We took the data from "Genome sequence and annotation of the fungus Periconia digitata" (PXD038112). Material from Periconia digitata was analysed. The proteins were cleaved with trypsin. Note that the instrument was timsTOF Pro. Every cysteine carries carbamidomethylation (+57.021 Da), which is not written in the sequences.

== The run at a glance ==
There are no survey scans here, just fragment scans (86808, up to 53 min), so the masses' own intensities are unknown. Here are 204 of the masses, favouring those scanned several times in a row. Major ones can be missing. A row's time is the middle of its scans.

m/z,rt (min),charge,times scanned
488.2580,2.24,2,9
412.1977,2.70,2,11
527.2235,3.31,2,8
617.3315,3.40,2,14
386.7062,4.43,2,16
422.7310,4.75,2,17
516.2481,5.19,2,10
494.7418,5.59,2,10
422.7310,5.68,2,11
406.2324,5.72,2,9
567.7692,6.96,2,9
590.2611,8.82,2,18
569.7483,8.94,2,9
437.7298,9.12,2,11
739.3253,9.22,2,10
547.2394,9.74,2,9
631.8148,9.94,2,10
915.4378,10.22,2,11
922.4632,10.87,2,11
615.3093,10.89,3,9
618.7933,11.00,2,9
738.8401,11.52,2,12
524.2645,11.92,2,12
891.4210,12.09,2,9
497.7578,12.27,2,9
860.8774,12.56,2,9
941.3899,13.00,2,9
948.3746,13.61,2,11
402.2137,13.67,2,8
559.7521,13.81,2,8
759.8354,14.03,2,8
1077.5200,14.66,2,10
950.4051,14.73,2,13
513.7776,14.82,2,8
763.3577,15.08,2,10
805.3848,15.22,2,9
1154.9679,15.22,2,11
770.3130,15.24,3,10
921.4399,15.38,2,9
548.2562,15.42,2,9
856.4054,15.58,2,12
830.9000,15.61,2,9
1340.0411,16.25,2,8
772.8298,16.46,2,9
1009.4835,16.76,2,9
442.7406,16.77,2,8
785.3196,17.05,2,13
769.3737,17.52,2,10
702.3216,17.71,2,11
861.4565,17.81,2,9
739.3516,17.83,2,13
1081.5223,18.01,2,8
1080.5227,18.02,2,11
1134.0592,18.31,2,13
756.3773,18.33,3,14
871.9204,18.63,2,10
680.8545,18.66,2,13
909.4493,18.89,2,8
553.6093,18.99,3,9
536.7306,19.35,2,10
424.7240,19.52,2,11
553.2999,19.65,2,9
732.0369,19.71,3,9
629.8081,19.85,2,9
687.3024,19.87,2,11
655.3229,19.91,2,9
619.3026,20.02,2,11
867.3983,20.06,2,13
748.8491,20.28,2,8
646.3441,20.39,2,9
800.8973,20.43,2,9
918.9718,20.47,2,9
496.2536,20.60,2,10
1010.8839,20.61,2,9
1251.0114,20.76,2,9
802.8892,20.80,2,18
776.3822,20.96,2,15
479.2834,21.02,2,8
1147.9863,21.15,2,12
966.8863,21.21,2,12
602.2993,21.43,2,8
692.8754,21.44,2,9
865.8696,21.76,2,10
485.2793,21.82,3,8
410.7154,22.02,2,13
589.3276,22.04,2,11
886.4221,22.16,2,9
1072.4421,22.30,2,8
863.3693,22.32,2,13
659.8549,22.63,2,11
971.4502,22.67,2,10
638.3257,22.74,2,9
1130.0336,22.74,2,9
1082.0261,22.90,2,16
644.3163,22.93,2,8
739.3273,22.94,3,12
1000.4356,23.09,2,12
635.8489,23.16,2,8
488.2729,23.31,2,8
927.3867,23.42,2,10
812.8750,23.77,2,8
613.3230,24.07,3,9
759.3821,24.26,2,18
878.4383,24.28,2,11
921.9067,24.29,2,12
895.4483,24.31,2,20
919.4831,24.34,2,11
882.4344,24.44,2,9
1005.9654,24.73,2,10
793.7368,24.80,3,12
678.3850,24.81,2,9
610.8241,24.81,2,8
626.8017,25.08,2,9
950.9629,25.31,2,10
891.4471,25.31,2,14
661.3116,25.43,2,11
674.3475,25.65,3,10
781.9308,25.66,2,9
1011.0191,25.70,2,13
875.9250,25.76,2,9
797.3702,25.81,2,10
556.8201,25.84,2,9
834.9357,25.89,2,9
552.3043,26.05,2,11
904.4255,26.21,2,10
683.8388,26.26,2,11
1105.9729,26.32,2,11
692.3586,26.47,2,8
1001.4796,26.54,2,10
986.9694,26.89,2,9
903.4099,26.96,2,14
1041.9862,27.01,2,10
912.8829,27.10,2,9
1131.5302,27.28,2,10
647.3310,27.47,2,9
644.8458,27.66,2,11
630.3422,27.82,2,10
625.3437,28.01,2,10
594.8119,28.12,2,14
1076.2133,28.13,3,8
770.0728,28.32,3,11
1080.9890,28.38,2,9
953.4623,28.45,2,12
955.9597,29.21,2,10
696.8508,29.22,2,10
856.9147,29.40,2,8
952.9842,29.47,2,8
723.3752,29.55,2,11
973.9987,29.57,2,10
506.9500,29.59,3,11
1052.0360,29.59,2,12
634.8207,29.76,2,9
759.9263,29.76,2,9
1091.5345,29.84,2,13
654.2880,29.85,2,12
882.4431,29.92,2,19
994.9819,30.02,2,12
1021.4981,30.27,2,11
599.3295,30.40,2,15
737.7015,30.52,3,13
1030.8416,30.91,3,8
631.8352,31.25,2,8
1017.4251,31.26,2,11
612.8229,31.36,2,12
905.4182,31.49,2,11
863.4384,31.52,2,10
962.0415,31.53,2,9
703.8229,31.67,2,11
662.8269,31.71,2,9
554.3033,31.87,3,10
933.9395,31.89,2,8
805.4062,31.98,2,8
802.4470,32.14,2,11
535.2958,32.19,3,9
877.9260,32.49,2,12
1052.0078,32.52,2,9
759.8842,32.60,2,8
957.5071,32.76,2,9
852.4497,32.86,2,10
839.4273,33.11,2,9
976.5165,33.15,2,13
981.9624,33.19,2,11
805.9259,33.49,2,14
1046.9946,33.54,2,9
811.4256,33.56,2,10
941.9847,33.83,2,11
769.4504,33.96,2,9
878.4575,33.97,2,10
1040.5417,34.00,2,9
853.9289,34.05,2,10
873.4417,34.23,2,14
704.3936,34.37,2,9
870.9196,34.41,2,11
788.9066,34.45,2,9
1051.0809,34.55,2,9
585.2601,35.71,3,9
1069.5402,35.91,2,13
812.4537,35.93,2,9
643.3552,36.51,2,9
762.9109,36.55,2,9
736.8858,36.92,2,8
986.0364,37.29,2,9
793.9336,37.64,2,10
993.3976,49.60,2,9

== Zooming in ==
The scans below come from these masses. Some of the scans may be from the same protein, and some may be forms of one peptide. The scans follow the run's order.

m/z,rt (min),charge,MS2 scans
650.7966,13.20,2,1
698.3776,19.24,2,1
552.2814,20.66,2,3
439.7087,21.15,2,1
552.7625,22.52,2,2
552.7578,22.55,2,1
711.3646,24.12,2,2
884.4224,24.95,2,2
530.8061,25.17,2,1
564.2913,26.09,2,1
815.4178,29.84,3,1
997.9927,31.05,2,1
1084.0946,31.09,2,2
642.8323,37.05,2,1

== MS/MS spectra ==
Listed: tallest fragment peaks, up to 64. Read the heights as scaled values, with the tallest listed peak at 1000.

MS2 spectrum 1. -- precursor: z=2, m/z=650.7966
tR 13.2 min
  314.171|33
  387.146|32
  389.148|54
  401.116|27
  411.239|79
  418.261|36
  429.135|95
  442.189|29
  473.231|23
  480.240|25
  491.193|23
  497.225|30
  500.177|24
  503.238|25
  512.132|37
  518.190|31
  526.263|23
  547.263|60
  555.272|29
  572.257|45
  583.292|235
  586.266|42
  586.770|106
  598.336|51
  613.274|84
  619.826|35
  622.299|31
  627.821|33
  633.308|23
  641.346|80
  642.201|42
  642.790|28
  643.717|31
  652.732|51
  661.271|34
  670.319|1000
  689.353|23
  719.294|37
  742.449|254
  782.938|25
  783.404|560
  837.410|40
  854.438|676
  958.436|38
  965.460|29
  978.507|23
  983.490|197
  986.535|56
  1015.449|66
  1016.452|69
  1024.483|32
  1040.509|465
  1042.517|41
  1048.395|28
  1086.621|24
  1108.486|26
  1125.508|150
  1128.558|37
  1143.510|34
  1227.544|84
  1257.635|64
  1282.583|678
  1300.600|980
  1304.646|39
Peak annotations:
  670.319 y6
  854.438 y8
  783.404 y7
  1040.509 y10
  583.292 y5
  983.490 y9
  429.135 b4-H2O
  613.274 b6-H2O
  411.239 y3
  389.148 internal MGEA
  586.266 y11++
  837.410 y8-NH3
  314.171 internal EAL
  518.190 b5
  965.460 y9-H2O
  1108.486 b11-H2O
  500.177 b5-H2O
  526.263 y4
Leading candidate: EMGEALSGDVHR, secure
Protein: AP-2 complex subunit alpha (PDIGIT_LOCUS13181, A0A9W4UQJ4)

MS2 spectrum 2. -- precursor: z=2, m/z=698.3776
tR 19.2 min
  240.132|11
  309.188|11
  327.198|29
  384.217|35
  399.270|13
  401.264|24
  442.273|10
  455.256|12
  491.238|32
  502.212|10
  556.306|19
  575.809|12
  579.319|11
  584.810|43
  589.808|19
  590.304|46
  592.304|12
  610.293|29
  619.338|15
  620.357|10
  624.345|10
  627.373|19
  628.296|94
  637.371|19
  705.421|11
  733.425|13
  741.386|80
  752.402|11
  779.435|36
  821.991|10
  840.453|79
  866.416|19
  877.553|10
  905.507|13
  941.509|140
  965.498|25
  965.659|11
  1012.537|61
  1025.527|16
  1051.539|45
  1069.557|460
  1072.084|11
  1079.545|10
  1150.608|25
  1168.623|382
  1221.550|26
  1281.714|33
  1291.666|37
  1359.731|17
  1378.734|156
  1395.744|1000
Peak annotations:
  1395.744 precursor
  1069.557 y11
  1168.623 y12
  941.509 y9
  628.296 y6
  741.386 y7
  840.453 y8
  1012.537 y10
  1051.539 y11-H2O
  584.810 y12++
  384.217 b4
  1281.714 y13
  491.238 y5
  610.293 y6-H2O
  327.198 b3
  1150.608 y12-H2O
  637.371 b7-H2O
  556.306 b6
  905.507 b9
  575.809 y12-H2O++
  455.256 b5
  309.188 b3-H2O
Leading candidate: NIVGATVLHTADGK, secure
Protein: AP-2 complex subunit alpha (PDIGIT_LOCUS13181, A0A9W4UQJ4)

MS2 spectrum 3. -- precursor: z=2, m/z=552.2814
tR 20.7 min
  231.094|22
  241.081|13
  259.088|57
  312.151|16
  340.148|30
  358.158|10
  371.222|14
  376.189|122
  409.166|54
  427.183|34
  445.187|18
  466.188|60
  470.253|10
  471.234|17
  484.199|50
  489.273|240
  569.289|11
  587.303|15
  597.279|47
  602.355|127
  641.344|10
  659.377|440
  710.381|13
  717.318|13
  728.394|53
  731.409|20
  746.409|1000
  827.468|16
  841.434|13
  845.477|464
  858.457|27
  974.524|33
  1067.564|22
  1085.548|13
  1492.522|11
Peak annotations:
  746.409 y7
  845.477 y8
  659.377 y6
  489.273 y4
  602.355 y5
  376.189 y3
  259.088 b2
  728.394 y7-H2O
  484.199 b5-H2O
  597.279 b6-H2O
  427.183 b4-H2O
  974.524 y9
  340.148 b3-H2O
  231.094 a2
  445.187 b4
  827.468 y8-H2O
  241.081 b2-H2O
  358.158 b3
Leading candidate: EEVSGLLSNR, secure
Protein: Tetratricopeptide repeat domain containing protein (PDIGIT_LOCUS6816, A0A9W4UFI2)

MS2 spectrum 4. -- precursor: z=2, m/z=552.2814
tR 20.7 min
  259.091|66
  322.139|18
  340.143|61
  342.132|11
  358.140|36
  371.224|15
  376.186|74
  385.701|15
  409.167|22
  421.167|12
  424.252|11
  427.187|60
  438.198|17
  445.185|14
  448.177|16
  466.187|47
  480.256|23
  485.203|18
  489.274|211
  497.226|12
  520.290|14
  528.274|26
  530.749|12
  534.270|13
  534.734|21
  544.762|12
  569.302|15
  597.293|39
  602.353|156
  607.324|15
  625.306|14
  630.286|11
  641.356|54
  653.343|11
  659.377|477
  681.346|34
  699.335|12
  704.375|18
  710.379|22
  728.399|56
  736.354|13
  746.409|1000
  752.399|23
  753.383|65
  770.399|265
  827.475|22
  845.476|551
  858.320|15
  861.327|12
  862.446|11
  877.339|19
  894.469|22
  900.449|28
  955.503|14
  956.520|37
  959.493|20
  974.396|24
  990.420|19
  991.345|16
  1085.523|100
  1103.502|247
Same precursor as scan 3 and at about the same time. Recurring here: that scan's b2, b4, y3, y4, y5, y6, y7 and y8.
Peak annotations:
  746.409 y7
  845.476 y8
  659.377 y6
  489.274 y4
  602.353 y5
  376.186 y3
  259.091 b2
  340.143 b3-H2O
  728.399 y7-H2O
  371.224 internal SGLL
  445.185 b4
Leading candidate: EEVSGLLSNR, secure
Protein: Tetratricopeptide repeat domain containing protein (PDIGIT_LOCUS6816, A0A9W4UFI2)

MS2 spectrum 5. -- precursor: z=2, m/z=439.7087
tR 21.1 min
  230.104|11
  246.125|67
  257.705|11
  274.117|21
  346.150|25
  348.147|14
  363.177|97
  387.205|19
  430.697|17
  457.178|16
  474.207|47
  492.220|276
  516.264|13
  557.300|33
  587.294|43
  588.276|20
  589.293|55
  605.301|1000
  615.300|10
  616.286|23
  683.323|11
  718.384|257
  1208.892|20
Peak annotations:
  605.301 y5
  492.220 y4
  718.384 y6
  363.177 y3
  246.125 a2
  474.207 y4-H2O
  587.294 y5-H2O
  346.150 y3-NH3
  274.117 b2
  588.276 y5-NH3
  387.205 b3
Leading candidate: CLLEMGR, secure
Protein: Tetratricopeptide repeat domain containing protein (PDIGIT_LOCUS6816, A0A9W4UFI2)

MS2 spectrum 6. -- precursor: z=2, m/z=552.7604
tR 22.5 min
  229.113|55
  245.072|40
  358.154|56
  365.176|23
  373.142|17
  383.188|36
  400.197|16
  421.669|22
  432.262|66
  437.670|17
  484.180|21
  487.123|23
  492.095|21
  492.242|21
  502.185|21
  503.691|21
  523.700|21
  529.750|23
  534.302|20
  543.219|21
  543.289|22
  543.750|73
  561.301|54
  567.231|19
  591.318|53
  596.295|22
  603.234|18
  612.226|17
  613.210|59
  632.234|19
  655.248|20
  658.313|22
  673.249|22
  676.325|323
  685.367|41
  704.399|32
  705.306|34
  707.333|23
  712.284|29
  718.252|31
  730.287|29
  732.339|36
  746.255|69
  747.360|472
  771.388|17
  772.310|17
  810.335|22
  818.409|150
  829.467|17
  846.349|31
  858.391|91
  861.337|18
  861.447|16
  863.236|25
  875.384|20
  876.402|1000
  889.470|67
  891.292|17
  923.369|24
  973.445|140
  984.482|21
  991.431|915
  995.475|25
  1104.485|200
Peak annotations:
  876.402 y7
  991.431 y8
  747.360 y6
  676.325 y5
  858.391 y7-H2O
  543.750 precursor-H2O++
  432.262 y3
  358.154 b3
  229.113 b2
  561.301 y4
  365.176 y6-H2O++
  543.289 y4-H2O
  658.313 y5-H2O
  655.248 b6-H2O
Leading candidate: LDEADEWVK, secure
Protein: Tetratricopeptide repeat domain containing protein (PDIGIT_LOCUS6816, A0A9W4UFI2)

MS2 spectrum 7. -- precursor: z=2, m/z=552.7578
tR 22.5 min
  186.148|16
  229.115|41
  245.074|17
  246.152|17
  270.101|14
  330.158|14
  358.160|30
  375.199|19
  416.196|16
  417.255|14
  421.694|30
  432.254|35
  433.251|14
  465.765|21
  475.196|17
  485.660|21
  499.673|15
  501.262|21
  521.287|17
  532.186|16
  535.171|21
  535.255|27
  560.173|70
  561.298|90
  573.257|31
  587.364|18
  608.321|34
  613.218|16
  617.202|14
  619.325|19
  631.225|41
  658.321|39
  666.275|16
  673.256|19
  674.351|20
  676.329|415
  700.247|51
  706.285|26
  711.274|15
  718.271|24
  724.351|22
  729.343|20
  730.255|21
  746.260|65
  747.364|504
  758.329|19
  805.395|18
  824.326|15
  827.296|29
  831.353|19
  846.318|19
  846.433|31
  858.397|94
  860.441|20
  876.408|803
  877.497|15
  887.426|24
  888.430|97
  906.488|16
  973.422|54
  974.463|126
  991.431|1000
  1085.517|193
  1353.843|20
Same precursor as scan 6 and at about the same time. The peaks in common include that scan's b2, b3, y3, y4, y5, y6, y7 and y8.
Peak annotations:
  991.431 y8
  876.408 y7
  747.364 y6
  676.329 y5
  858.397 y7-H2O
  561.298 y4
  973.422 y8-H2O
  229.115 b2
  658.321 y5-H2O
  432.254 y3
  358.160 b3
  729.343 y6-H2O
  673.256 b6
  245.074 internal DE
  330.158 y5-NH3++
Leading candidate: LDEADEWVK, secure
Protein: Tetratricopeptide repeat domain containing protein (PDIGIT_LOCUS6816, A0A9W4UFI2)

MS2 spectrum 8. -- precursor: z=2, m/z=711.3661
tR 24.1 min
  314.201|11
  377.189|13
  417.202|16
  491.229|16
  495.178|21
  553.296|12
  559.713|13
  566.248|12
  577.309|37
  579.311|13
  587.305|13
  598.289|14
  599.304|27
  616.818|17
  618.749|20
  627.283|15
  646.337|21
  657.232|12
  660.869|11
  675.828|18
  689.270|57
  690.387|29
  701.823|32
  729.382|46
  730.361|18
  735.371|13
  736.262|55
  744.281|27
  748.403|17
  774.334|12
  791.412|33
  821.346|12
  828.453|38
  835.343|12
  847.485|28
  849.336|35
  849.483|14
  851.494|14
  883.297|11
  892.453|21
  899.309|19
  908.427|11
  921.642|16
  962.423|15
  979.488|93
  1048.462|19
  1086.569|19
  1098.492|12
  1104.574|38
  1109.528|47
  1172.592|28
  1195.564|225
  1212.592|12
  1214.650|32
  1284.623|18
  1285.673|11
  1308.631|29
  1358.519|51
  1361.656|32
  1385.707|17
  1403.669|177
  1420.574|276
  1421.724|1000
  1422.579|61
Peak annotations:
  1421.724 precursor
  1195.564 y11
  979.488 y9
  791.412 y7
  1308.631 y12
  892.453 y8
  962.423 b9
  598.289 y11++
  314.201 b3
Leading candidate: ILSESTSDEILSK, probable
Protein: E3 ubiquitin-protein ligase listerin (PDIGIT_LOCUS8616, A0A9W4UIC9)

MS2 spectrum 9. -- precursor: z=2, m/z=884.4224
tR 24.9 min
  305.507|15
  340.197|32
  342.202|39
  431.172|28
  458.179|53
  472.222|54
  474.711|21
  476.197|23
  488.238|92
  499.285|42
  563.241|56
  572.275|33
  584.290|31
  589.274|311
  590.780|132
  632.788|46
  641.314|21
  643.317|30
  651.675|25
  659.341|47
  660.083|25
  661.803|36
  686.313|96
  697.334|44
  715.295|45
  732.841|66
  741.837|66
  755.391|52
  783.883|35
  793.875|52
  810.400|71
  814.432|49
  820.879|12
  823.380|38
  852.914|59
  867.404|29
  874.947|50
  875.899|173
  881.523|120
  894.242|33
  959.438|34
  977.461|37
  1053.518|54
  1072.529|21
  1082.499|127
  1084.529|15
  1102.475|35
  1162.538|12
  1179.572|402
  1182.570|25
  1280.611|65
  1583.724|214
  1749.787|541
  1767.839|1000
Peak annotations:
  1767.839 precursor
  1179.572 y11
  589.274 b6
  1583.724 y15
  875.899 precursor-NH3++
  488.238 b5
  810.400 y7
  732.841 y14-H2O++
  741.837 y14++
  1280.611 y12
  1053.518 b11-H2O
  697.334 y6
  340.197 y3
  1162.538 y11-NH3
Leading candidate: AITSDTPNSALNNELAH, probable
Protein: Tetratricopeptide repeat domain containing protein (PDIGIT_LOCUS6816, A0A9W4UFI2)

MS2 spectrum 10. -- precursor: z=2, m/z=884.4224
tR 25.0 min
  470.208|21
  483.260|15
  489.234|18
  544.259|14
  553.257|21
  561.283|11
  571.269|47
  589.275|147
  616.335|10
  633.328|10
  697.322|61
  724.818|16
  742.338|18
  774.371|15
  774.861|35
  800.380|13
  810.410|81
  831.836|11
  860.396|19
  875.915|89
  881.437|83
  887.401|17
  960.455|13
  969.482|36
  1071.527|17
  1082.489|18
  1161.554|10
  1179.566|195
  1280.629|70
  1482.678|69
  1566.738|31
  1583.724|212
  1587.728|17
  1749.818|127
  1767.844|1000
Same precursor as scan 9 and at about the same time. Shared peaks include scan 9's b6, y6, y7, y11, y12 and y15.
Peak annotations:
  1767.844 precursor
  1583.724 y15
  1179.566 y11
  589.275 b6
  875.915 precursor-NH3++
  881.437 y8
  810.410 y7
  1280.629 y12
  1482.678 y14
  697.322 y6
  571.269 b6-H2O
  887.401 b9
  1071.527 b11
  800.380 b8
  561.283 a6
  1161.554 y11-H2O
Leading candidate: AITSDTPNSALNNELAH, secure
Protein: Tetratricopeptide repeat domain containing protein (PDIGIT_LOCUS6816, A0A9W4UFI2)

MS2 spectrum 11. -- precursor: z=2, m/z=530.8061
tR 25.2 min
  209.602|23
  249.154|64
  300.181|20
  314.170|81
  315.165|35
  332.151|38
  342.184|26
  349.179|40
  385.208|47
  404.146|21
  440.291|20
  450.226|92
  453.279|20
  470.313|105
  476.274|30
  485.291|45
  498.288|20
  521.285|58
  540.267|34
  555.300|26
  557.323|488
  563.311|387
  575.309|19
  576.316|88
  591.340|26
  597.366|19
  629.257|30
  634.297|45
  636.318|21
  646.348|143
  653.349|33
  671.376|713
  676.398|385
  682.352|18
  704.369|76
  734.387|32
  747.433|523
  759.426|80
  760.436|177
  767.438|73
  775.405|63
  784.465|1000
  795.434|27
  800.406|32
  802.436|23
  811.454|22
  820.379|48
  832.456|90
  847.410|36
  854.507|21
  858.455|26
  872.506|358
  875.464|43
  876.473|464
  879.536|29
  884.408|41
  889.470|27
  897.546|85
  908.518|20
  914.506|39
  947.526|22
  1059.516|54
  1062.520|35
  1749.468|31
Peak annotations:
  747.433 y7
  876.473 y8
  563.311 y5
  676.398 y6
  450.226 y4
  314.170 b3
  385.208 b4
  349.179 y3
  332.151 y3-NH3
  858.455 y8-H2O
  498.288 b5
Leading candidate: ALEAILTSSR, probable
Protein: E3 ubiquitin-protein ligase listerin (PDIGIT_LOCUS8616, A0A9W4UIC9)

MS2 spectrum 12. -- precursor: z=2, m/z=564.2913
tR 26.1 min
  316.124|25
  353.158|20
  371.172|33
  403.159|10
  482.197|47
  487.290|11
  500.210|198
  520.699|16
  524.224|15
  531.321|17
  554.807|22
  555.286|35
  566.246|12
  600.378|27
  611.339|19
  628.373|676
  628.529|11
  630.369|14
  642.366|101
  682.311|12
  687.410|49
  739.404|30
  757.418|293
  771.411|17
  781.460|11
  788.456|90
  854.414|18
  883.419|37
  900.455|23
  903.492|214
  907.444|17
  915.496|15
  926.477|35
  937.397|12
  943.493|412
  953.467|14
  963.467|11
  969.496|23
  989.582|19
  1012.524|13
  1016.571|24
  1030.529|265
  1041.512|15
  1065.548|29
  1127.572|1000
Peak annotations:
  1127.572 precursor
  628.373 y6
  943.493 y8
  757.418 y7
  1030.529 y9
  500.210 b4
  482.197 b4-H2O
  555.286 precursor-H2O++
  926.477 y8-NH3
  371.172 b3
  739.404 y7-H2O
  353.158 b3-H2O
  611.339 y6-NH3
  531.321 y5
  953.467 b9
  1012.524 y9-H2O
  403.159 internal SWE
Leading candidate: PSWEPSGLVR, secure
Protein: Tetratricopeptide repeat domain containing protein (PDIGIT_LOCUS6816, A0A9W4UFI2)

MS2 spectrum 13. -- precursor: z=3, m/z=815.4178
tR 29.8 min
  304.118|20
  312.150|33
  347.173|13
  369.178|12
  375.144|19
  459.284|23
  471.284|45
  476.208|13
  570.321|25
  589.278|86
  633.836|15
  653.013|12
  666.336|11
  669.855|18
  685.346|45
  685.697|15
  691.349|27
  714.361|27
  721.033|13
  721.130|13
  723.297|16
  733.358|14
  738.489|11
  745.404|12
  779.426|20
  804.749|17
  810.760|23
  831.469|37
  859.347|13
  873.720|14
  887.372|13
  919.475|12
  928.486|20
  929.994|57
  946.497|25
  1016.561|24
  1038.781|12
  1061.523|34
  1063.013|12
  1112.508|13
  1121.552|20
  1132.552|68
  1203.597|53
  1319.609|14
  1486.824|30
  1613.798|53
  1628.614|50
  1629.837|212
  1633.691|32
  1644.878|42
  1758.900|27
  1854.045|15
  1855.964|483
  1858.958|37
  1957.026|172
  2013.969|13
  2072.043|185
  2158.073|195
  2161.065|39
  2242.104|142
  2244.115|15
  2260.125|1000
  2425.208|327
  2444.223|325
Against scan 9, the neutral mass is about 676.40 Da heavier. Shared peaks include that scan's b6. Moved by the same mass: that scan's y7 to 1486.824 (y13 here), y11 to 1855.964 (y17 here), y12 to 1957.026 (y18 here), y15 to 2260.125 (y21 here).
Peak annotations:
  2260.125 y21
  1855.964 y17
  2072.043 y19
  1957.026 y18
  2242.104 y21-H2O
  589.278 b6
  1644.878 y15
  2161.065 b21
  1486.824 y13
  1758.900 y16
  1121.552 y21-H2O++
  928.486 y17++
  779.426 y14++
  919.475 y17-H2O++
Leading candidate: AITSDTPNSALNNELAHLNALHK, probable
Protein: Tetratricopeptide repeat domain containing protein (PDIGIT_LOCUS6816, A0A9W4UFI2)
Looks chimeric with: VSLQAADDPGAFNVVK, 2+, precursor 815.92. Ions: b6 570.321, b7 685.346, y8 831.469, y9 946.497, y10 1061.523, y11 1132.552, y12 1203.597

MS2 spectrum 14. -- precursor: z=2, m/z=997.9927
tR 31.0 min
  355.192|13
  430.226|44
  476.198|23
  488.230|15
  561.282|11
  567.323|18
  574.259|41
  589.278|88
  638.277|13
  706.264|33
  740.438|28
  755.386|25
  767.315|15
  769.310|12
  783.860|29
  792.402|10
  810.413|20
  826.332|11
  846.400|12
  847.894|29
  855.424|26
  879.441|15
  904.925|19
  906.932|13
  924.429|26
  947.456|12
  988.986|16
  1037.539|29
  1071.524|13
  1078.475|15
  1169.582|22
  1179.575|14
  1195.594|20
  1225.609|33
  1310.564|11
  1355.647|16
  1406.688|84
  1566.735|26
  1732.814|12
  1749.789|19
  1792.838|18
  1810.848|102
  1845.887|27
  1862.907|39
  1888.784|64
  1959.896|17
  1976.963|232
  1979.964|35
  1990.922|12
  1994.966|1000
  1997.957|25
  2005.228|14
Against scan 9, the neutral mass is about 227.14 Da heavier. Recurring here: that scan's b5 and b6. Moved by the same mass: scan 9's y7 to 1037.539 (y9 here), y11 to 1406.688 (y13 here), y15 to 1810.848 (y17 here).
Peak annotations:
  1994.966 precursor
  1810.848 y17
  589.278 b6
  1406.688 y13
  1862.907 b18
  1037.539 y9
  1845.887 b18-NH3
  924.429 y8
  810.413 y7
  1195.594 y11
  567.323 y5
  1792.838 y17-H2O
  988.986 precursor-H2O++
  488.230 b5
  1071.524 b11
  355.192 b4-H2O
  846.400 y16-H2O++
  1732.814 b17-NH3
  561.282 a6
  792.402 y7-H2O
Leading candidate: AITSDTPNSALNNELAHLN, secure
Protein: Tetratricopeptide repeat domain containing protein (PDIGIT_LOCUS6816, A0A9W4UFI2)

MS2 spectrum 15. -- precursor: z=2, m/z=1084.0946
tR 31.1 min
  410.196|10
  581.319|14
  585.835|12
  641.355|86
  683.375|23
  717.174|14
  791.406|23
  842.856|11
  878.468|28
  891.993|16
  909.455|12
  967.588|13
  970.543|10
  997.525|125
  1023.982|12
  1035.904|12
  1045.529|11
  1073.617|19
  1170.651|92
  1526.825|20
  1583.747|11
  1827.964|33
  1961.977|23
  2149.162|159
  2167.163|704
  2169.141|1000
Peak annotations:
  2167.163 precursor
  997.525 b11
  1170.651 y11
  641.355 b7
  878.468 y18++
  683.375 y6
  1526.825 y15
  1073.617 y10
  585.835 y11++
  970.543 y20++
Leading candidate: NLLAAGTPTGTPPPPVPVNPTR, probable
Protein: Tetratricopeptide repeat domain containing protein (PDIGIT_LOCUS6816, A0A9W4UFI2)

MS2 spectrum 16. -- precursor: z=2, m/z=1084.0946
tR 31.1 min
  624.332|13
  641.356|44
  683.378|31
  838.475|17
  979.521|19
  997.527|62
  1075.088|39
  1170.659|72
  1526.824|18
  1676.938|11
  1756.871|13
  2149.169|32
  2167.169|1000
Same precursor as scan 15 and at about the same time. Recurring here: scan 15's b7, b11, y6, y11 and y15.
Peak annotations:
  2167.169 precursor
  1170.659 y11
  997.527 b11
  641.356 b7
  1075.088 precursor-H2O++
  683.378 y6
  979.521 b11-H2O
  1526.824 y15
  624.332 b7-NH3
Leading candidate: NLLAAGTPTGTPPPPVPVNPTR, uncertain
Protein: Tetratricopeptide repeat domain containing protein (PDIGIT_LOCUS6816, A0A9W4UFI2), if the peptide is right

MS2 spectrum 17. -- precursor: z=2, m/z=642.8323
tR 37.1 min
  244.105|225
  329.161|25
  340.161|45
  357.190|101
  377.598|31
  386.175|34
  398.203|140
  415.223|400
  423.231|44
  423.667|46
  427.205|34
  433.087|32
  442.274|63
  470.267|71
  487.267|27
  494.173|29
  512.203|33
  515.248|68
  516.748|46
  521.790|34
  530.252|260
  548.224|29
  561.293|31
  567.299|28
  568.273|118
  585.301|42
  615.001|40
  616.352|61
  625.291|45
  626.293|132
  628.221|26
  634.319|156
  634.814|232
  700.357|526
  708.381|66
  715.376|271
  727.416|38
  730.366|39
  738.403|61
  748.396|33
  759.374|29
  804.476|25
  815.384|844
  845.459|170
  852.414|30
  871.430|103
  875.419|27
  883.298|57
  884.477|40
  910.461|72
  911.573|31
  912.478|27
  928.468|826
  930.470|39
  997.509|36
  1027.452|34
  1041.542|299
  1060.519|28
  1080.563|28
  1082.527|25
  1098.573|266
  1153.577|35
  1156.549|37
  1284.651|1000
Peak annotations:
  1284.651 precursor
  815.384 y8
  928.468 y9
  700.357 y7
  415.223 y4
  1041.542 y10
  1098.573 y11
  530.252 y5
  244.105 b2
  634.319 precursor-NH3++
  398.203 y4-NH3
  357.190 b3
  910.461 y9-H2O
  470.267 b4
  585.301 b5
  852.414 b8-H2O
  1080.563 y11-H2O
Leading candidate: WGILDGLDPNGK, secure
Protein: AP-2 complex subunit alpha (PDIGIT_LOCUS13181, A0A9W4UQJ4)

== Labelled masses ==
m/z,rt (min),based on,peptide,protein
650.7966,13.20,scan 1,EMGEALSGDVHR,AP-2 complex subunit alpha (A0A9W4UQJ4)
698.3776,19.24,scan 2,NIVGATVLHTADGK,AP-2 complex subunit alpha (A0A9W4UQJ4)
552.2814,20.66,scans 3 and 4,EEVSGLLSNR,Tetratricopeptide repeat domain containing protein (A0A9W4UFI2)
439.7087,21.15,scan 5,CLLEMGR,Tetratricopeptide repeat domain containing protein (A0A9W4UFI2)
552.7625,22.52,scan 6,LDEADEWVK,Tetratricopeptide repeat domain containing protein (A0A9W4UFI2)
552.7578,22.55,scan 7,LDEADEWVK,Tetratricopeptide repeat domain containing protein (A0A9W4UFI2)
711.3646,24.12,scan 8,ILSESTSDEILSK,E3 ubiquitin-protein ligase listerin (A0A9W4UIC9)
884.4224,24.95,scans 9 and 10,AITSDTPNSALNNELAH,Tetratricopeptide repeat domain containing protein (A0A9W4UFI2)
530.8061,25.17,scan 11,ALEAILTSSR,E3 ubiquitin-protein ligase listerin (A0A9W4UIC9)
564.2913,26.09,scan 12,PSWEPSGLVR,Tetratricopeptide repeat domain containing protein (A0A9W4UFI2)
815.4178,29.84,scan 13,AITSDTPNSALNNELAHLNALHK,Tetratricopeptide repeat domain containing protein (A0A9W4UFI2)
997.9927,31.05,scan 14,AITSDTPNSALNNELAHLN,Tetratricopeptide repeat domain containing protein (A0A9W4UFI2)
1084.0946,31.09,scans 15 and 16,NLLAAGTPTGTPPPPVPVNPTR,Tetratricopeptide repeat domain containing protein (A0A9W4UFI2)
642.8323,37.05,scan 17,WGILDGLDPNGK,AP-2 complex subunit alpha (A0A9W4UQJ4)

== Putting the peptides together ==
- Scans 1, 2 and 17: 3 peptides of AP-2 complex subunit alpha (PDIGIT_LOCUS13181, A0A9W4UQJ4). These scans cover residues 153-164 and 886-911 of its 958 residues.
- Scans 3, 4, 5, 6, 7, 9, 10, 12, 13, 14 and 15: 8 peptides of Tetratricopeptide repeat domain containing protein (PDIGIT_LOCUS6816, A0A9W4UFI2). These scans cover residues 20-64, 102-121 and 159-174 of its 199 residues. Scan 16 may belong here too.
- Scans 8 and 11: 2 peptides of E3 ubiquitin-protein ligase listerin (PDIGIT_LOCUS8616, A0A9W4UIC9). These scans cover residues 632-641 and 686-698 of its 1618 residues.